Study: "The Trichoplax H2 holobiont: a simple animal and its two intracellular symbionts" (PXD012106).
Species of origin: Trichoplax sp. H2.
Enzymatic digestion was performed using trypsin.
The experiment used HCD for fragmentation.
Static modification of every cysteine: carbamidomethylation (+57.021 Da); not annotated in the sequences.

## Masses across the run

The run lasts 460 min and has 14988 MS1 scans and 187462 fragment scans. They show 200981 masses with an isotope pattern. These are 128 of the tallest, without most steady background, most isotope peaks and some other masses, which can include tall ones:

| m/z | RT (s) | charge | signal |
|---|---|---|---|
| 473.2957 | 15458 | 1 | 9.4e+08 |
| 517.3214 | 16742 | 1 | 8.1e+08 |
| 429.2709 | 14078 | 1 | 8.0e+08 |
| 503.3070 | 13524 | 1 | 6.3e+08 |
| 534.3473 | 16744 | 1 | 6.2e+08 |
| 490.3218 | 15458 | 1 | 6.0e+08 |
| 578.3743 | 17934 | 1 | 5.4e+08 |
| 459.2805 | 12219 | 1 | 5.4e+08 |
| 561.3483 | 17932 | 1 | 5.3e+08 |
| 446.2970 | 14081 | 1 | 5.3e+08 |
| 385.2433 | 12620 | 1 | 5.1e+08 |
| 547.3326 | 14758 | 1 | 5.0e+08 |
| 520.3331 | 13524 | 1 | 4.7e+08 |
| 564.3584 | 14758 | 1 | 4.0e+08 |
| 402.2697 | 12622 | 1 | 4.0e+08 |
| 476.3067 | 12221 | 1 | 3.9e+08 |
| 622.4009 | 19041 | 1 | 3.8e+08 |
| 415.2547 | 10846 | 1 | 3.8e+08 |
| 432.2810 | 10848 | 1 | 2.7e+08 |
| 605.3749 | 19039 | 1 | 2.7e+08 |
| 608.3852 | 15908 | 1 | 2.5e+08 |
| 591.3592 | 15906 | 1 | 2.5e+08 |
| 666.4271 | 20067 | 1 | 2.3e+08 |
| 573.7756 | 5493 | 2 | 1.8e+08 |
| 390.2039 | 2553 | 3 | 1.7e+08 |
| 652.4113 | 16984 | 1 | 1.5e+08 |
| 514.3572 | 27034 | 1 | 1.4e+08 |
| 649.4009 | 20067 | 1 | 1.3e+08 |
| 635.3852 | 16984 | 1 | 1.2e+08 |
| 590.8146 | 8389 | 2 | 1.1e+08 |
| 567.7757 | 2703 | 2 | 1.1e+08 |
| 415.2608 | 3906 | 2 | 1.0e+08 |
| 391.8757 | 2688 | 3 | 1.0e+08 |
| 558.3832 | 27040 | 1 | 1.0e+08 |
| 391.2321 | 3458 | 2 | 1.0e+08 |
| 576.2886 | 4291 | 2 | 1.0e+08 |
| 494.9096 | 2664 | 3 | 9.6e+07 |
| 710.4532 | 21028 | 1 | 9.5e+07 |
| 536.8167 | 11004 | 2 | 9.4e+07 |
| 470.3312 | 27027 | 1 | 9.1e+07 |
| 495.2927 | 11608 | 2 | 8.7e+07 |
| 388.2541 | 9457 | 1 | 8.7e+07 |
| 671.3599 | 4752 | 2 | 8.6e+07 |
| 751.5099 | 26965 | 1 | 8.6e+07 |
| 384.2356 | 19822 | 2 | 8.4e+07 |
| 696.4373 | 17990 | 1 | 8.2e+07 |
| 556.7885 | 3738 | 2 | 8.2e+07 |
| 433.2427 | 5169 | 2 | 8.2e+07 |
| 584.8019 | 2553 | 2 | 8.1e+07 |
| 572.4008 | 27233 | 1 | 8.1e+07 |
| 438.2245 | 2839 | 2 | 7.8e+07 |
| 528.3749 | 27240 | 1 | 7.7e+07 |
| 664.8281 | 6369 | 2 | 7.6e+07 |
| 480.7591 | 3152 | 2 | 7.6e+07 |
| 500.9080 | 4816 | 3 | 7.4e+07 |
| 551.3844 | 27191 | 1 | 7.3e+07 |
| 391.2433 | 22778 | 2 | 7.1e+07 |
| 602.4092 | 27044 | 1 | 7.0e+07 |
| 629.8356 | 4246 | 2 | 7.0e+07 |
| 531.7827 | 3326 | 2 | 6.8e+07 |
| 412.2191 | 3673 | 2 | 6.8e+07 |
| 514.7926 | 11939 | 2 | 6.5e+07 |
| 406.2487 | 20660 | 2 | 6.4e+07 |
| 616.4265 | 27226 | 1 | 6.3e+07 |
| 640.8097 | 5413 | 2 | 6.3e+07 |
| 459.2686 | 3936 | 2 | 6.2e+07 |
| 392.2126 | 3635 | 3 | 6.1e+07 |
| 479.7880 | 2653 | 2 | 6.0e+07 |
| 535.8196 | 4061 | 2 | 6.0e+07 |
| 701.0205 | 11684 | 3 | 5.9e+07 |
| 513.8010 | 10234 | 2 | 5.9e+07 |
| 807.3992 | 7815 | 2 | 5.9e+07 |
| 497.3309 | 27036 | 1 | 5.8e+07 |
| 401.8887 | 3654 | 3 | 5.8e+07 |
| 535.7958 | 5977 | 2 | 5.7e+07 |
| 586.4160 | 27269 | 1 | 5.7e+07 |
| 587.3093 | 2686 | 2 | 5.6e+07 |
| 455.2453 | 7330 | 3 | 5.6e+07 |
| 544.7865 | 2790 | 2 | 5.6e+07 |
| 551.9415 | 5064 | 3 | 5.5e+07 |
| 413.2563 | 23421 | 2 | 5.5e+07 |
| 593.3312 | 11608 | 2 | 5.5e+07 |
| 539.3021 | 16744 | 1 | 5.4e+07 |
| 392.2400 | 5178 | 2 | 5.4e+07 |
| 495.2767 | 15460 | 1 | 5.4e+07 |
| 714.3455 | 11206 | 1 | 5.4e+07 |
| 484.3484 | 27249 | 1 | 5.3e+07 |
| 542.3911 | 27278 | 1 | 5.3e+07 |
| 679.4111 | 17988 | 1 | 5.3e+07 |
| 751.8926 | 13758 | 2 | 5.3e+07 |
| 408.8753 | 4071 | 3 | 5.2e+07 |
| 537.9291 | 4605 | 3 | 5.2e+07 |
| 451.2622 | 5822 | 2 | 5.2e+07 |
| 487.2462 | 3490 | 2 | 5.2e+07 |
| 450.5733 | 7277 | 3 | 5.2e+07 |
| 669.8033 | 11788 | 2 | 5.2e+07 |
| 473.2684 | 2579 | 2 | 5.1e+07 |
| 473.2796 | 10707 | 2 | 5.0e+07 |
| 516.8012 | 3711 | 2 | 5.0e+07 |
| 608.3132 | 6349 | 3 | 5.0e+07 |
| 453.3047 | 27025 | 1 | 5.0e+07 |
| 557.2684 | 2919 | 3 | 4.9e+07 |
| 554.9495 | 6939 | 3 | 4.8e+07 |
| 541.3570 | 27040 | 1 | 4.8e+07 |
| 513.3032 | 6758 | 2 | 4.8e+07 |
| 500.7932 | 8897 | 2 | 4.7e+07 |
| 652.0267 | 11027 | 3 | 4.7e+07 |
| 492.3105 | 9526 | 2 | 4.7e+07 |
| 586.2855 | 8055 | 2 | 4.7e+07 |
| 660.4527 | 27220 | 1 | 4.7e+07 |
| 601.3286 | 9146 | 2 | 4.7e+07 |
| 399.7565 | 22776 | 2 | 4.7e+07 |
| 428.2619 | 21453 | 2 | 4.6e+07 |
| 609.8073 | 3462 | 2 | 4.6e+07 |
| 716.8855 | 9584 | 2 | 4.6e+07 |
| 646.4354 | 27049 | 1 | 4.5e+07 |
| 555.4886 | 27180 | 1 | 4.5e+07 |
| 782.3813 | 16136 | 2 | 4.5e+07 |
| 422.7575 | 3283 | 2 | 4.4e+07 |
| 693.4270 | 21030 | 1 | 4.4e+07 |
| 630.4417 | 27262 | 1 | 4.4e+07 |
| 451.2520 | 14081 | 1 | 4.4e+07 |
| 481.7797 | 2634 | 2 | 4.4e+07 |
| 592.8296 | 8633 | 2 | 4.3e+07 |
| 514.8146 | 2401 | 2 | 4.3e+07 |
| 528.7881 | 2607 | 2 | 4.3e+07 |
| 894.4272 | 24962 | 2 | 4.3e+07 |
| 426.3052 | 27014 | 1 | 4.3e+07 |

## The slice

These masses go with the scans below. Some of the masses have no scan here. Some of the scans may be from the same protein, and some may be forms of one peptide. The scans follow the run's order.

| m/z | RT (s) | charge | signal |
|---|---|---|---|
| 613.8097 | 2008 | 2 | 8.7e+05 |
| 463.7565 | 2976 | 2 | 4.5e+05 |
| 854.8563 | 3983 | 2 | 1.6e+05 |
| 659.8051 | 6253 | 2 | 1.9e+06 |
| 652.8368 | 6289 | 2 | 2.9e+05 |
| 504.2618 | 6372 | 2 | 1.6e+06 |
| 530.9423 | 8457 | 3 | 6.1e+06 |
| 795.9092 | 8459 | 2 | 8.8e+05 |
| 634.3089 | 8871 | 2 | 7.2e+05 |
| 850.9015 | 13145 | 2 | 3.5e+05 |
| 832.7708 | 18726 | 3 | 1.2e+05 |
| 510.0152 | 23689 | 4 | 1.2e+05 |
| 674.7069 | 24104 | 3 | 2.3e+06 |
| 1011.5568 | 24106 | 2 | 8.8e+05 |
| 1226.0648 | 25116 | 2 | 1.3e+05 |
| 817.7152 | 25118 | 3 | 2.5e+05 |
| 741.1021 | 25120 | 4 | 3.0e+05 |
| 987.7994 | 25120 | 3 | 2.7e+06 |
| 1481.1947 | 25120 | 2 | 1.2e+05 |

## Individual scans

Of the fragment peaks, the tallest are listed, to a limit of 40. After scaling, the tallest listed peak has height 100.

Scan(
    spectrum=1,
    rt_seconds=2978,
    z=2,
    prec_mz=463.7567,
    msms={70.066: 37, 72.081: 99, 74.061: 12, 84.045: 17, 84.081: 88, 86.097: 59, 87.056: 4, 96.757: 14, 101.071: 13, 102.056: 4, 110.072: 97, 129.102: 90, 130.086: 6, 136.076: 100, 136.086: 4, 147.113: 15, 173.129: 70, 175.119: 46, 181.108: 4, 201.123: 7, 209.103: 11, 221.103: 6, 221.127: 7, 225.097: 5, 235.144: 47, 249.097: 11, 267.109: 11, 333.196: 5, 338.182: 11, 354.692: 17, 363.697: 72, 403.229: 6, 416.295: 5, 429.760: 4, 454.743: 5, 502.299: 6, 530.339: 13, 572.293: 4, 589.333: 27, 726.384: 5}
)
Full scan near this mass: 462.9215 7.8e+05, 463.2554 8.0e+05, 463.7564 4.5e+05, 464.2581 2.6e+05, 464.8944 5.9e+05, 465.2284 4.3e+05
Rank 1: TVHSVLDR
Posterior probability: 99%
From: Polypeptide N-acetylgalactosaminyltransferase (TRIADDRAFT_22565, B3RR07, Trichoplax adhaerens)
Peak annotations: 175.119 = y1 | 403.229 = y3 | 502.299 = y4 | 589.333 = y5 | 726.384 = y6 | 363.697 = y6 2+ | 201.123 = b2 | 338.182 = b3 | 354.692 = y6-H2O 2+ | 74.061 = a1 | 173.129 = a2 | 225.097 = int HS | 72.081 = Imm-V | 86.097 = Imm-L/I | 110.072 = Imm-H

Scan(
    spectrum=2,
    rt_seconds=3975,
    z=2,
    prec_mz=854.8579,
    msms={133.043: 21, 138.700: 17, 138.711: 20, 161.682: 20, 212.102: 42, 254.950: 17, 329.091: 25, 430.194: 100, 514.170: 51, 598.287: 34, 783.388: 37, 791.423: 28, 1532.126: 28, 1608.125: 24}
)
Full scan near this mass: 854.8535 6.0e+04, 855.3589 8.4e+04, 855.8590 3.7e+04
Rank 1: EGCNAACYGKPAPNEA
Posterior probability: 60%
From: Polysaccharide biosynthesis domain-containing protein (TRIADDRAFT_58731, B3S3I3, Trichoplax adhaerens), if the peptide is right
Peak annotations: 430.194 = y4 | 598.287 = y6 | 783.388 = y8 | 329.091 = b3-H2O | 514.170 = b5-H2O | 212.102 = int PN | 133.043 = Imm-C(cam)

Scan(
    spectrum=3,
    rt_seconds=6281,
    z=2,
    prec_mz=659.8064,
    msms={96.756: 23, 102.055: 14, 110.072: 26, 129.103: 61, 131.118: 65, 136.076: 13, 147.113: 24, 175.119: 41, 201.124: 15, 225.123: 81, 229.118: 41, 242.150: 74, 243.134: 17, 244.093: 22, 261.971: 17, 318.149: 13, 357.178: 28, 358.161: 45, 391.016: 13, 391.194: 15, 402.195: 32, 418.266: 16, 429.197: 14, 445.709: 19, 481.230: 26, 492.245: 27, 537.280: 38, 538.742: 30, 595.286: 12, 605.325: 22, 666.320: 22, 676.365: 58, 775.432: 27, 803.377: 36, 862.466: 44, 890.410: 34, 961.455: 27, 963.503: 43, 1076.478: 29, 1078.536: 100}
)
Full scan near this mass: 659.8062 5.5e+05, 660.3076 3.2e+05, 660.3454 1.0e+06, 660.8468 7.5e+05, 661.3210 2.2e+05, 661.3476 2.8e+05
Rank 1: (+42.01)-SIDASHESQFR
Posterior probability: 99%
From: EF-hand domain-containing protein (TRIADDRAFT_58829, B3S3S5, Trichoplax adhaerens)
Peak annotations: 175.119 = y1 | 537.280 = y4 | 666.320 = y5 | 803.377 = y6 | 402.195 = y6 2+ | 890.410 = y7 | 445.709 = y7 2+ | 961.455 = y8 | 481.230 = y8 2+ | 1076.478 = y9 | 538.742 = y9 2+ | 595.286 = y10 2+ | 243.134 = b2 | 358.161 = b3 | 429.197 = b4 | 225.123 = b2-H2O | 318.149 = b6-H2O 2+ | 102.055 = a1 | 201.124 = int ID-CO | 229.118 = int ID | 110.072 = Imm-H
Likely co-fragmented peptide: LQDTSVALTSER (2+, m/z 660.35): 242.150 = b2 | 357.178 = b3 | 391.194 = y3 | 492.245 = y4 | 605.325 = y5 | 676.365 = y6 | 775.432 = y7 | 862.466 = y8 | 1078.536 = y10

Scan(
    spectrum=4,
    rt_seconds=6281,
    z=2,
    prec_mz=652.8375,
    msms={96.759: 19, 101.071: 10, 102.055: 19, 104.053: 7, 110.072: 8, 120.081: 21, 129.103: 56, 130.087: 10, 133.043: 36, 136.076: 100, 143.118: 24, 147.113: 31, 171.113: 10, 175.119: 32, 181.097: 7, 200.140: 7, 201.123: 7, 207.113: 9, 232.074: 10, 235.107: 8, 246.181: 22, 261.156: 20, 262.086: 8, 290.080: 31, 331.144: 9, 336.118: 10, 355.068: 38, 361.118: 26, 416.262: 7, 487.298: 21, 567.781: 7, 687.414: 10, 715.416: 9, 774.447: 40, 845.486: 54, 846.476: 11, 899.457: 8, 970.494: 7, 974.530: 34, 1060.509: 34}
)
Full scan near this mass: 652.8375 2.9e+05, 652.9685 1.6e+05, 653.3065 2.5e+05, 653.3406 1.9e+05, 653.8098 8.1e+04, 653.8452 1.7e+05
Rank 1: VACEASSLAVAAR
Posterior probability: 99%
From: Uncharacterized protein (TRIADDRAFT_55543, B3RV66, Trichoplax adhaerens)
Peak annotations: 175.119 = y1 | 416.262 = y4 | 487.298 = y5 | 687.414 = y7 | 774.447 = y8 | 845.486 = y9 | 974.530 = y10 | 567.781 = y11 2+ | 171.113 = b2 | 331.144 = b3 | 143.118 = a2 | 361.118 = int ACE | 102.055 = Imm-E | 133.043 = Imm-C(cam)

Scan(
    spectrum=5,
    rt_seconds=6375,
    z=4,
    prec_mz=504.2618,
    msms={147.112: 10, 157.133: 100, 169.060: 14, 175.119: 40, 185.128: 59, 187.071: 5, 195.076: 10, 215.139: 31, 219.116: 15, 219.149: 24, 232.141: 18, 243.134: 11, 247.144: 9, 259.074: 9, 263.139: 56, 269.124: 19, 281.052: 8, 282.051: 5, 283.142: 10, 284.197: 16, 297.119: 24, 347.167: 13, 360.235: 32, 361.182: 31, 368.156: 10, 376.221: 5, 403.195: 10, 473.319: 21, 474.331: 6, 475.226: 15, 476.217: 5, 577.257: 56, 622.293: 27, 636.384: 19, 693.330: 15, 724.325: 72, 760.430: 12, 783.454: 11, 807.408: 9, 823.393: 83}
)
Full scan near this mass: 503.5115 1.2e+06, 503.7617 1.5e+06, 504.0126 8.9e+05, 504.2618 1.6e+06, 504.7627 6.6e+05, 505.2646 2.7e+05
Rank 1: none found

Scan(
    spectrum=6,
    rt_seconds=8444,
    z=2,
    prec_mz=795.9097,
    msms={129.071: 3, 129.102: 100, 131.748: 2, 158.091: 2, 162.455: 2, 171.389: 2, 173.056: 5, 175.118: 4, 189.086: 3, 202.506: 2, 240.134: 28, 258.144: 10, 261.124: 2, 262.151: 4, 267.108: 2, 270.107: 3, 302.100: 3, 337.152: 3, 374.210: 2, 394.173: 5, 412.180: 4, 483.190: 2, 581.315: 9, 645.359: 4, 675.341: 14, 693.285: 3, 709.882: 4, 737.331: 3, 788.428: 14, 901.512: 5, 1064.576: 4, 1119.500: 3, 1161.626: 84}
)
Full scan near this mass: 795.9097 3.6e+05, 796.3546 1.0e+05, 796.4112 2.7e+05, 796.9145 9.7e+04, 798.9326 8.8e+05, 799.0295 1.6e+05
Rank 1: GDEKPYIIGLNESR
Posterior probability: 99%
From: Enoyl-CoA delta isomerase 1, mitochondrial (TRIADDRAFT_31655, B3S9B8, Trichoplax adhaerens)
Peak annotations: 175.118 = y1 | 262.151 = y2 | 675.341 = y6 | 788.428 = y7 | 901.512 = y8 | 1064.576 = y9 | 1161.626 = y10 | 581.315 = y10 2+ | 645.359 = y11 2+ | 709.882 = y12 2+ | 173.056 = b2 | 302.100 = b3 | 158.091 = y1-NH3 | 412.180 = b4-H2O | 240.134 = int EK-H2O | 258.144 = int EK | 261.124 = int PY | 374.210 = int PYI

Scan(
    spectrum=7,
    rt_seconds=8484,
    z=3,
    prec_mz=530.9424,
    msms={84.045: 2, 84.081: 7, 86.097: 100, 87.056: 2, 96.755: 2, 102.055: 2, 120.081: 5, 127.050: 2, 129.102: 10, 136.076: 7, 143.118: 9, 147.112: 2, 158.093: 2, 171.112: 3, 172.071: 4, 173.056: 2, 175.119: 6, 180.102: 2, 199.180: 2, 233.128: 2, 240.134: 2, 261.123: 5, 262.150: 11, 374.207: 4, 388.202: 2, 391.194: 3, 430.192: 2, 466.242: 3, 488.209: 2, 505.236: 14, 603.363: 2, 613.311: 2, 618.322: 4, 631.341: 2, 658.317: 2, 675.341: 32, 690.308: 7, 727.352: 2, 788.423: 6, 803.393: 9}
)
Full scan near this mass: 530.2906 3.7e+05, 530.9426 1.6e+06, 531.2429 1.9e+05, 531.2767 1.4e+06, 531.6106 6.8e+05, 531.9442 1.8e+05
Same neutral mass as scan 6, in a different charge state. The peaks in common include scan 6's b2, y1, y2, y6 and y7.
Rank 1: GDEKPYIIGLNESR
Posterior probability: 99%
From: Enoyl-CoA delta isomerase 1, mitochondrial (TRIADDRAFT_31655, B3S9B8, Trichoplax adhaerens)
Peak annotations: 175.119 = y1 | 262.150 = y2 | 391.194 = y3 | 505.236 = y4 | 618.322 = y5 | 675.341 = y6 | 788.423 = y7 | 173.056 = b2 | 430.192 = b4 | 690.308 = b6 | 803.393 = b7 | 158.093 = y1-NH3 | 488.209 = y4-NH3 | 658.317 = y6-NH3 | 143.118 = int IG-CO | 171.112 = int IG | 233.128 = int PY-CO | 261.123 = int PY | 374.207 = int PYI | 84.045 = Imm-E-H2O | 84.081 = Imm-K-NH3 | 86.097 = Imm-L/I | 87.056 = Imm-N | 102.055 = Imm-E | 136.076 = Imm-Y

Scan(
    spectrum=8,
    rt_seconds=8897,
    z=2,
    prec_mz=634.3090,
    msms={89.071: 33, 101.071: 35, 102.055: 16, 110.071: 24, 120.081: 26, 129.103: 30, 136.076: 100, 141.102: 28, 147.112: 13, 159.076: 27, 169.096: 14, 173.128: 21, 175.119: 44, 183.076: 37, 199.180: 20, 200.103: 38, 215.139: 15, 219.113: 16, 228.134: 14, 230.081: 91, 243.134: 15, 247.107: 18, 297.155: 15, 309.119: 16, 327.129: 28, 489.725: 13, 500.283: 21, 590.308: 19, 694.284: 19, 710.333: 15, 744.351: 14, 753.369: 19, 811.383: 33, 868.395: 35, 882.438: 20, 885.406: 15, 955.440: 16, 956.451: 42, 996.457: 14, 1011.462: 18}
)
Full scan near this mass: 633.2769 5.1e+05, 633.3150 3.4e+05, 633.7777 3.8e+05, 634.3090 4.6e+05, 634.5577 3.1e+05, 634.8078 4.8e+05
Rank 1: TGLQDYGVQMR
Posterior probability: 99%
From: EF-hand domain-containing protein (TRIADDRAFT_58829, B3S3S5, Trichoplax adhaerens)
Peak annotations: 175.119 = y1 | 590.308 = y5 | 753.369 = y6 | 868.395 = y7 | 996.457 = y8 | 159.076 = b2 | 489.725 = y8-H2O 2+ | 101.071 = Imm-Q | 136.076 = Imm-Y

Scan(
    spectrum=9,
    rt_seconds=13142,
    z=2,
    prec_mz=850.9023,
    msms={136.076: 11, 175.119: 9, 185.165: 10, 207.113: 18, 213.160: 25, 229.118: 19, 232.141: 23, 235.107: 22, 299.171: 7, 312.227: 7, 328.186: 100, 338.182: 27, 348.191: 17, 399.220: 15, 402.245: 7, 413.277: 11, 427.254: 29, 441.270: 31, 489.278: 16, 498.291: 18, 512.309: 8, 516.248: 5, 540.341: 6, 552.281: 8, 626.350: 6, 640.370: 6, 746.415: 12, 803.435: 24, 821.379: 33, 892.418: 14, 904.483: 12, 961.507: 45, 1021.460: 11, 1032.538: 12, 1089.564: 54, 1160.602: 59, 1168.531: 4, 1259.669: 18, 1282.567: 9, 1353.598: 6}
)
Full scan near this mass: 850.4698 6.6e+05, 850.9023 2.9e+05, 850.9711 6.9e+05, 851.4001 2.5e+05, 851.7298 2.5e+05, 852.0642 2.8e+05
Rank 1: AYLANFEAPGDVDYR
Posterior probability: 99%
From: EF-hand domain-containing protein (TRIADDRAFT_58829, B3S3S5, Trichoplax adhaerens)
Peak annotations: 175.119 = y1 | 338.182 = y2 | 552.281 = y4 | 821.379 = y7 | 892.418 = y8 | 1021.460 = y9 | 1168.531 = y10 | 1282.567 = y11 | 1353.598 = y12 | 235.107 = b2 | 348.191 = b3 | 516.248 = b5-NH3 | 207.113 = a2 | 299.171 = int LAN | 136.076 = Imm-Y
Likely co-fragmented peptide: IDVLVAGAGTGGTVSGIGR (2+, m/z 850.47): 229.118 = b2 | 232.141 = y2 | 328.186 = b3 | 402.245 = y4 | 441.270 = b4 | 489.278 = y5 | 540.341 = b5 | 746.415 = y8 | 803.435 = y9 | 904.483 = y10 | 961.507 = y11 | 1032.538 = y12 | 1089.564 = y13 | 1160.602 = y14 | 1259.669 = y15

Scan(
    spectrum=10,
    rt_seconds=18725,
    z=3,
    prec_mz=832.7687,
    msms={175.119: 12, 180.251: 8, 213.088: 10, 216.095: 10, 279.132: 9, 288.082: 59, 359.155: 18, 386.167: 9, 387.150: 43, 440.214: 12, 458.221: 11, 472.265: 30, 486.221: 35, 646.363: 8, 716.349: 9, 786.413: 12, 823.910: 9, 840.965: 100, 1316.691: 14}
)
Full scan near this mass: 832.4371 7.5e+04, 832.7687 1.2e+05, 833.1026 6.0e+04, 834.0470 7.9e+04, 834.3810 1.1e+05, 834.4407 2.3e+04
Rank 1: unassigned

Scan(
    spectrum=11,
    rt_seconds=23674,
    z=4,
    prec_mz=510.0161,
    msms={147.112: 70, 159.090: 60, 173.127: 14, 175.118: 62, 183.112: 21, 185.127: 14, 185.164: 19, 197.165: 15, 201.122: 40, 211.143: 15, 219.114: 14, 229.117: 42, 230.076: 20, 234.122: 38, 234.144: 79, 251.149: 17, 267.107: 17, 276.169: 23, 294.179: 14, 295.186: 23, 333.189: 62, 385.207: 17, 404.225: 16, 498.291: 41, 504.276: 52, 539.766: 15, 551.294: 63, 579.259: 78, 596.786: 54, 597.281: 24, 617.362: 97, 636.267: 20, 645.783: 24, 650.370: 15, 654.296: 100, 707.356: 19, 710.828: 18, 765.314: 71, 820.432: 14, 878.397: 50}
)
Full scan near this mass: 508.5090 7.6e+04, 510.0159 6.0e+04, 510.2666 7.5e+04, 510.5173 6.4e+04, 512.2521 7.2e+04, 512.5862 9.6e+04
Rank 1: FKLDILDNEELKSEESK
Posterior probability: 99%
From: Polysaccharide biosynthesis domain-containing protein (TRIADDRAFT_58731, B3S3I3, Trichoplax adhaerens)
Peak annotations: 147.112 = y1 | 234.144 = y2 | 579.259 = y5 | 707.356 = y6 | 820.432 = y7 | 539.766 = y9 2+ | 596.786 = y10 2+ | 654.296 = y11 2+ | 710.828 = y12 2+ | 276.169 = b2 | 504.276 = b4 | 617.362 = b5 | 645.783 = y11-NH3 2+ | 201.122 = int LD-CO | 229.117 = int LD | 230.076 = int DN

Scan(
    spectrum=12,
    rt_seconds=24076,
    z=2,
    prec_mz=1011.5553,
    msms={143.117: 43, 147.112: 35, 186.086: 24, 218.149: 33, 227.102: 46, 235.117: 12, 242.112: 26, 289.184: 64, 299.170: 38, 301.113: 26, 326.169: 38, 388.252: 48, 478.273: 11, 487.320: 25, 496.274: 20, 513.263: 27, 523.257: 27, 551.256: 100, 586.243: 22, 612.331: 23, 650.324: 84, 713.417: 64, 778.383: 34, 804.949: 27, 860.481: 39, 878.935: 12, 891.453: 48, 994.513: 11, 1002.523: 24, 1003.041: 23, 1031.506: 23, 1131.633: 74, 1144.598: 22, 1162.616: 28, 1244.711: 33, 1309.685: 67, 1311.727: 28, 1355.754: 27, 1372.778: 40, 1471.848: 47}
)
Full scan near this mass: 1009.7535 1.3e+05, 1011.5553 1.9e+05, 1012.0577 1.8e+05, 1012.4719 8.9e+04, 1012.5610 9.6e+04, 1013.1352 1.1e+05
Rank 1: NADLHVQLGTLFPEVVAAK
Posterior probability: 99%
From: Enoyl-CoA delta isomerase 1, mitochondrial (TRIADDRAFT_31655, B3S9B8, Trichoplax adhaerens)
Peak annotations: 147.112 = y1 | 218.149 = y2 | 289.184 = y3 | 388.252 = y4 | 487.320 = y5 | 713.417 = y7 | 860.481 = y8 | 1131.633 = y11 | 1244.711 = y12 | 1372.778 = y13 | 1471.848 = y14 | 804.949 = y15 2+ | 186.086 = b2 | 301.113 = b3 | 551.256 = b5 | 650.324 = b6 | 778.383 = b7 | 891.453 = b8 | 1162.616 = b11 | 1309.685 = b12 | 1355.754 = y13-NH3 | 1144.598 = b11-H2O | 523.257 = a5 | 1003.041 = precursor-NH3 2+ | 227.102 = int PE | 299.170 = int QLG | 326.169 = int PEV | 478.273 = int LHVQ | 496.274 = int PEVVA

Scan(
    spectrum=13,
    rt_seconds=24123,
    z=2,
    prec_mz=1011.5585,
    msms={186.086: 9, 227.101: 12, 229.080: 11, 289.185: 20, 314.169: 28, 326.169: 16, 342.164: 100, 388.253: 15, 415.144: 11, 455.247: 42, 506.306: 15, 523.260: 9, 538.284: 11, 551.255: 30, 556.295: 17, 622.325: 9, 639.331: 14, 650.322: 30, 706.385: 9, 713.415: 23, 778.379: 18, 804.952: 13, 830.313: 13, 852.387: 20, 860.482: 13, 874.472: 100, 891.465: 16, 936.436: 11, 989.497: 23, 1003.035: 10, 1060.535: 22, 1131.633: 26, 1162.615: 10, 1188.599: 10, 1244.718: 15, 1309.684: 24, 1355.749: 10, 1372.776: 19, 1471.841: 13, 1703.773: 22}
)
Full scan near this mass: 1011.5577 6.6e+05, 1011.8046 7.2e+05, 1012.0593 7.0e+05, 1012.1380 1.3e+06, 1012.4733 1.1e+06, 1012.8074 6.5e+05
The same precursor as scan 12. Recurring here: scan 12's y4, y7, y8, y11, y12, y13, y14 and y15 2+.
Rank 1: NADLHVQLGTLFPEVVAAK
Posterior probability: 99%
From: Enoyl-CoA delta isomerase 1, mitochondrial (TRIADDRAFT_31655, B3S9B8, Trichoplax adhaerens)
Peak annotations: 289.185 = y3 | 388.253 = y4 | 713.415 = y7 | 860.482 = y8 | 1131.633 = y11 | 1244.718 = y12 | 1372.776 = y13 | 1471.841 = y14 | 804.952 = y15 2+ | 186.086 = b2 | 551.255 = b5 | 650.322 = b6 | 778.379 = b7 | 891.465 = b8 | 1162.615 = b11 | 1309.684 = b12 | 1355.749 = y13-NH3 | 523.260 = a5 | 622.325 = a6 | 1003.035 = precursor-NH3 2+ | 326.169 = int PEV

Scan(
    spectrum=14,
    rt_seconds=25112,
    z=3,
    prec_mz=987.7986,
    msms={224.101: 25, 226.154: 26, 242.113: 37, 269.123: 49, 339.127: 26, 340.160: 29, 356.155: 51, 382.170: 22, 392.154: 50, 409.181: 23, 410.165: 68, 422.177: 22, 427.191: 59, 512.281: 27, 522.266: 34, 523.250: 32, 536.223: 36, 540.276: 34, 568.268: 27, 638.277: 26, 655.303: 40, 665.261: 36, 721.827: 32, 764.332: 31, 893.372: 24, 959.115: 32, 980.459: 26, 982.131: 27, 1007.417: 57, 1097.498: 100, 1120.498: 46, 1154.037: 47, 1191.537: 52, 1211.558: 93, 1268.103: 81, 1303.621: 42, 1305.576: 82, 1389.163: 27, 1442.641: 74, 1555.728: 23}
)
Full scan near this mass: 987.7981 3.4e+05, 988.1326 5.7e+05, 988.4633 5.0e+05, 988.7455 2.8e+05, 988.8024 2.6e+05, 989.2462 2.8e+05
Rank 1: SPGNALDISFFQEIHNALNEVENSCR
Posterior probability: 99%
From: Enoyl-CoA delta isomerase 1, mitochondrial (TRIADDRAFT_31655, B3S9B8, Trichoplax adhaerens)
Peak annotations: 422.177 = y3 | 536.223 = y4 | 665.261 = y5 | 764.332 = y6 | 893.372 = y7 | 1007.417 = y8 | 1120.498 = y9 | 1191.537 = y10 | 1305.576 = y11 | 1442.641 = y12 | 721.827 = y12 2+ | 1555.728 = y13 | 980.459 = y16 2+ | 1097.498 = y18 2+ | 1154.037 = y19 2+ | 1211.558 = y20 2+ | 1268.103 = y21 2+ | 1303.621 = y22 2+ | 1389.163 = y24 2+ | 242.113 = b3 | 356.155 = b4 | 427.191 = b5 | 540.276 = b6 | 655.303 = b7 | 224.101 = b3-H2O | 339.127 = b4-NH3 | 409.181 = b5-H2O | 410.165 = b5-NH3 | 522.266 = b6-H2O | 523.250 = b6-NH3 | 638.277 = b7-NH3 | 512.281 = a6 | 982.131 = precursor-NH3 3+ | 269.123 = int PGN | 340.160 = int PGNA | 568.268 = int PGNALD

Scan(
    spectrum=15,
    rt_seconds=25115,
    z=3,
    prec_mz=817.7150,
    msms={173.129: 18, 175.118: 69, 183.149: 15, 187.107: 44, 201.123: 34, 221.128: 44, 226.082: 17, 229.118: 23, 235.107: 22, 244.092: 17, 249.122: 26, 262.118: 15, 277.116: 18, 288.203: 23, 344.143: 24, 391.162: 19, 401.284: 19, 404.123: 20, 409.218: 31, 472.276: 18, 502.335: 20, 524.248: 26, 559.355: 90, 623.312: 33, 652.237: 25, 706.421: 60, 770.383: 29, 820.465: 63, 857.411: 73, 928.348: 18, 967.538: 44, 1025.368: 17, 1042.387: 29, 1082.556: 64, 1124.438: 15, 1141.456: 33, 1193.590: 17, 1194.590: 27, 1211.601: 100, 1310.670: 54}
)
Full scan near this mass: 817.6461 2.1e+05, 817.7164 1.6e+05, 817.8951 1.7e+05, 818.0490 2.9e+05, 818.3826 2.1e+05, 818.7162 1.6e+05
Rank 1: TFCNEFENVVEDFNFGTLIR
Posterior probability: 99%
From: Polysaccharide biosynthesis domain-containing protein (TRIADDRAFT_58731, B3S3I3, Trichoplax adhaerens)
Peak annotations: 175.118 = y1 | 288.203 = y2 | 401.284 = y3 | 502.335 = y4 | 559.355 = y5 | 706.421 = y6 | 820.465 = y7 | 967.538 = y8 | 1082.556 = y9 | 1211.601 = y10 | 1310.670 = y11 | 249.122 = b2 | 652.237 = b5 | 928.348 = b7 | 1042.387 = b8 | 1141.456 = b9 | 1193.590 = y10-H2O | 1025.368 = b8-NH3 | 1124.438 = b9-NH3 | 221.128 = a2 | 201.123 = int VE-CO | 226.082 = int NE-H2O | 229.118 = int VE | 244.092 = int NE | 262.118 = int FN | 277.116 = int EF | 344.143 = int VED | 391.162 = int NEF | 404.123 = int CNE

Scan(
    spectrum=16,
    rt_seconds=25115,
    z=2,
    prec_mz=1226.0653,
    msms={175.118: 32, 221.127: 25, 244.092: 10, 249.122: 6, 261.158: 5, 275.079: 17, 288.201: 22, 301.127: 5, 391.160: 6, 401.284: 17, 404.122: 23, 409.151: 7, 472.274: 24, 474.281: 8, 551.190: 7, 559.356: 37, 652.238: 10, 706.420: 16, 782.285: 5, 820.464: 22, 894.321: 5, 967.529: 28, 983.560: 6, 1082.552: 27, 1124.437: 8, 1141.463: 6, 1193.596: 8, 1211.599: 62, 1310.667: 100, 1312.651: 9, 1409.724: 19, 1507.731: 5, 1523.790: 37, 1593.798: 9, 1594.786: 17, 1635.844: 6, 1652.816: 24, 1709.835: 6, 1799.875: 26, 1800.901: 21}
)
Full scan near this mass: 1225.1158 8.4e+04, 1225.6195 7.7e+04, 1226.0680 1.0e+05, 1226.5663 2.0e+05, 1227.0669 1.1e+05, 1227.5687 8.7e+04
The same neutral mass as scan 15, at another charge and at about the same time. The peaks in common include that scan's y3, y5, y6, y7, y8, y9, y10 and y11.
Rank 1: TFCNEFENVVEDFNFGTLIR
Posterior probability: 99%
From: Polysaccharide biosynthesis domain-containing protein (TRIADDRAFT_58731, B3S3I3, Trichoplax adhaerens)
Peak annotations: 175.118 = y1 | 288.201 = y2 | 401.284 = y3 | 559.356 = y5 | 706.420 = y6 | 820.464 = y7 | 967.529 = y8 | 1082.552 = y9 | 1211.599 = y10 | 1310.667 = y11 | 1409.724 = y12 | 1523.790 = y13 | 1652.816 = y14 | 1799.875 = y15 | 249.122 = b2 | 409.151 = b3 | 652.238 = b5 | 1141.463 = b9 | 1193.596 = y10-H2O | 1124.437 = b9-NH3 | 221.127 = a2 | 244.092 = int NE | 275.079 = int CN | 391.160 = int NEF | 404.122 = int CNE | 551.190 = int FCNE

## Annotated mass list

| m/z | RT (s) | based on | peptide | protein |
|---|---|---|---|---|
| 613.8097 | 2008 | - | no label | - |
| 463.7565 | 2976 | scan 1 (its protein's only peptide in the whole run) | TVHSVLDR | Polypeptide N-acetylgalactosaminyltransferase (B3RR07) (rests on one peptide) |
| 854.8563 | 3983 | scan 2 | EGCNAACYGKPAPNEA (uncertain) | Polysaccharide biosynthesis domain-containing protein (B3S3I3), if the peptide is right |
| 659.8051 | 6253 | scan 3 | (+42.01)-SIDASHESQFR | EF-hand domain-containing protein (B3S3S5) |
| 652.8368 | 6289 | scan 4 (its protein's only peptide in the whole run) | VACEASSLAVAAR | Uncharacterized protein (B3RV66) (rests on one peptide) |
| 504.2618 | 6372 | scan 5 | no label | - |
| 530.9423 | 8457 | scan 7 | GDEKPYIIGLNESR | Enoyl-CoA delta isomerase 1, mitochondrial (B3S9B8) |
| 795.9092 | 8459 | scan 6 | GDEKPYIIGLNESR | Enoyl-CoA delta isomerase 1, mitochondrial (B3S9B8) |
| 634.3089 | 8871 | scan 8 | TGLQDYGVQMR | EF-hand domain-containing protein (B3S3S5) |
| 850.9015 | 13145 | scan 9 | AYLANFEAPGDVDYR | EF-hand domain-containing protein (B3S3S5) |
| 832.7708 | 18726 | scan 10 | no label | - |
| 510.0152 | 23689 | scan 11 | FKLDILDNEELKSEESK | Polysaccharide biosynthesis domain-containing protein (B3S3I3) |
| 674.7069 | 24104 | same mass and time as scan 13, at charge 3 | NADLHVQLGTLFPEVVAAK | Enoyl-CoA delta isomerase 1, mitochondrial (B3S9B8) |
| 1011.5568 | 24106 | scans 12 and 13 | NADLHVQLGTLFPEVVAAK | Enoyl-CoA delta isomerase 1, mitochondrial (B3S9B8) |
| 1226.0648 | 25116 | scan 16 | TFCNEFENVVEDFNFGTLIR | Polysaccharide biosynthesis domain-containing protein (B3S3I3) |
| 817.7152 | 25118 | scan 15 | TFCNEFENVVEDFNFGTLIR | Polysaccharide biosynthesis domain-containing protein (B3S3I3) |
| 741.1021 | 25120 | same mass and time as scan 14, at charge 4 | SPGNALDISFFQEIHNALNEVENSCR | Enoyl-CoA delta isomerase 1, mitochondrial (B3S9B8) |
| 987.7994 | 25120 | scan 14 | SPGNALDISFFQEIHNALNEVENSCR | Enoyl-CoA delta isomerase 1, mitochondrial (B3S9B8) |
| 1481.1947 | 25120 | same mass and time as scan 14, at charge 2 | SPGNALDISFFQEIHNALNEVENSCR | Enoyl-CoA delta isomerase 1, mitochondrial (B3S9B8) |

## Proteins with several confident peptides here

- Scans 3, 8 and 9: 3 peptides of EF-hand domain-containing protein (TRIADDRAFT_58829, B3S3S5, Trichoplax adhaerens). These scans cover residues 2-12, 73-83 and 141-155 of its 194 residues.
- Scans 6, 7, 12, 13 and 14: 3 peptides of Enoyl-CoA delta isomerase 1, mitochondrial (TRIADDRAFT_31655, B3S9B8, Trichoplax adhaerens). These scans cover residues 4-29, 107-120 and 141-159 of its 242 residues.
- Scans 11, 15 and 16: 2 peptides of Polysaccharide biosynthesis domain-containing protein (TRIADDRAFT_58731, B3S3I3, Trichoplax adhaerens). These scans cover residues 81-97 and 102-121 of its 166 residues. Scan 2 may belong here too.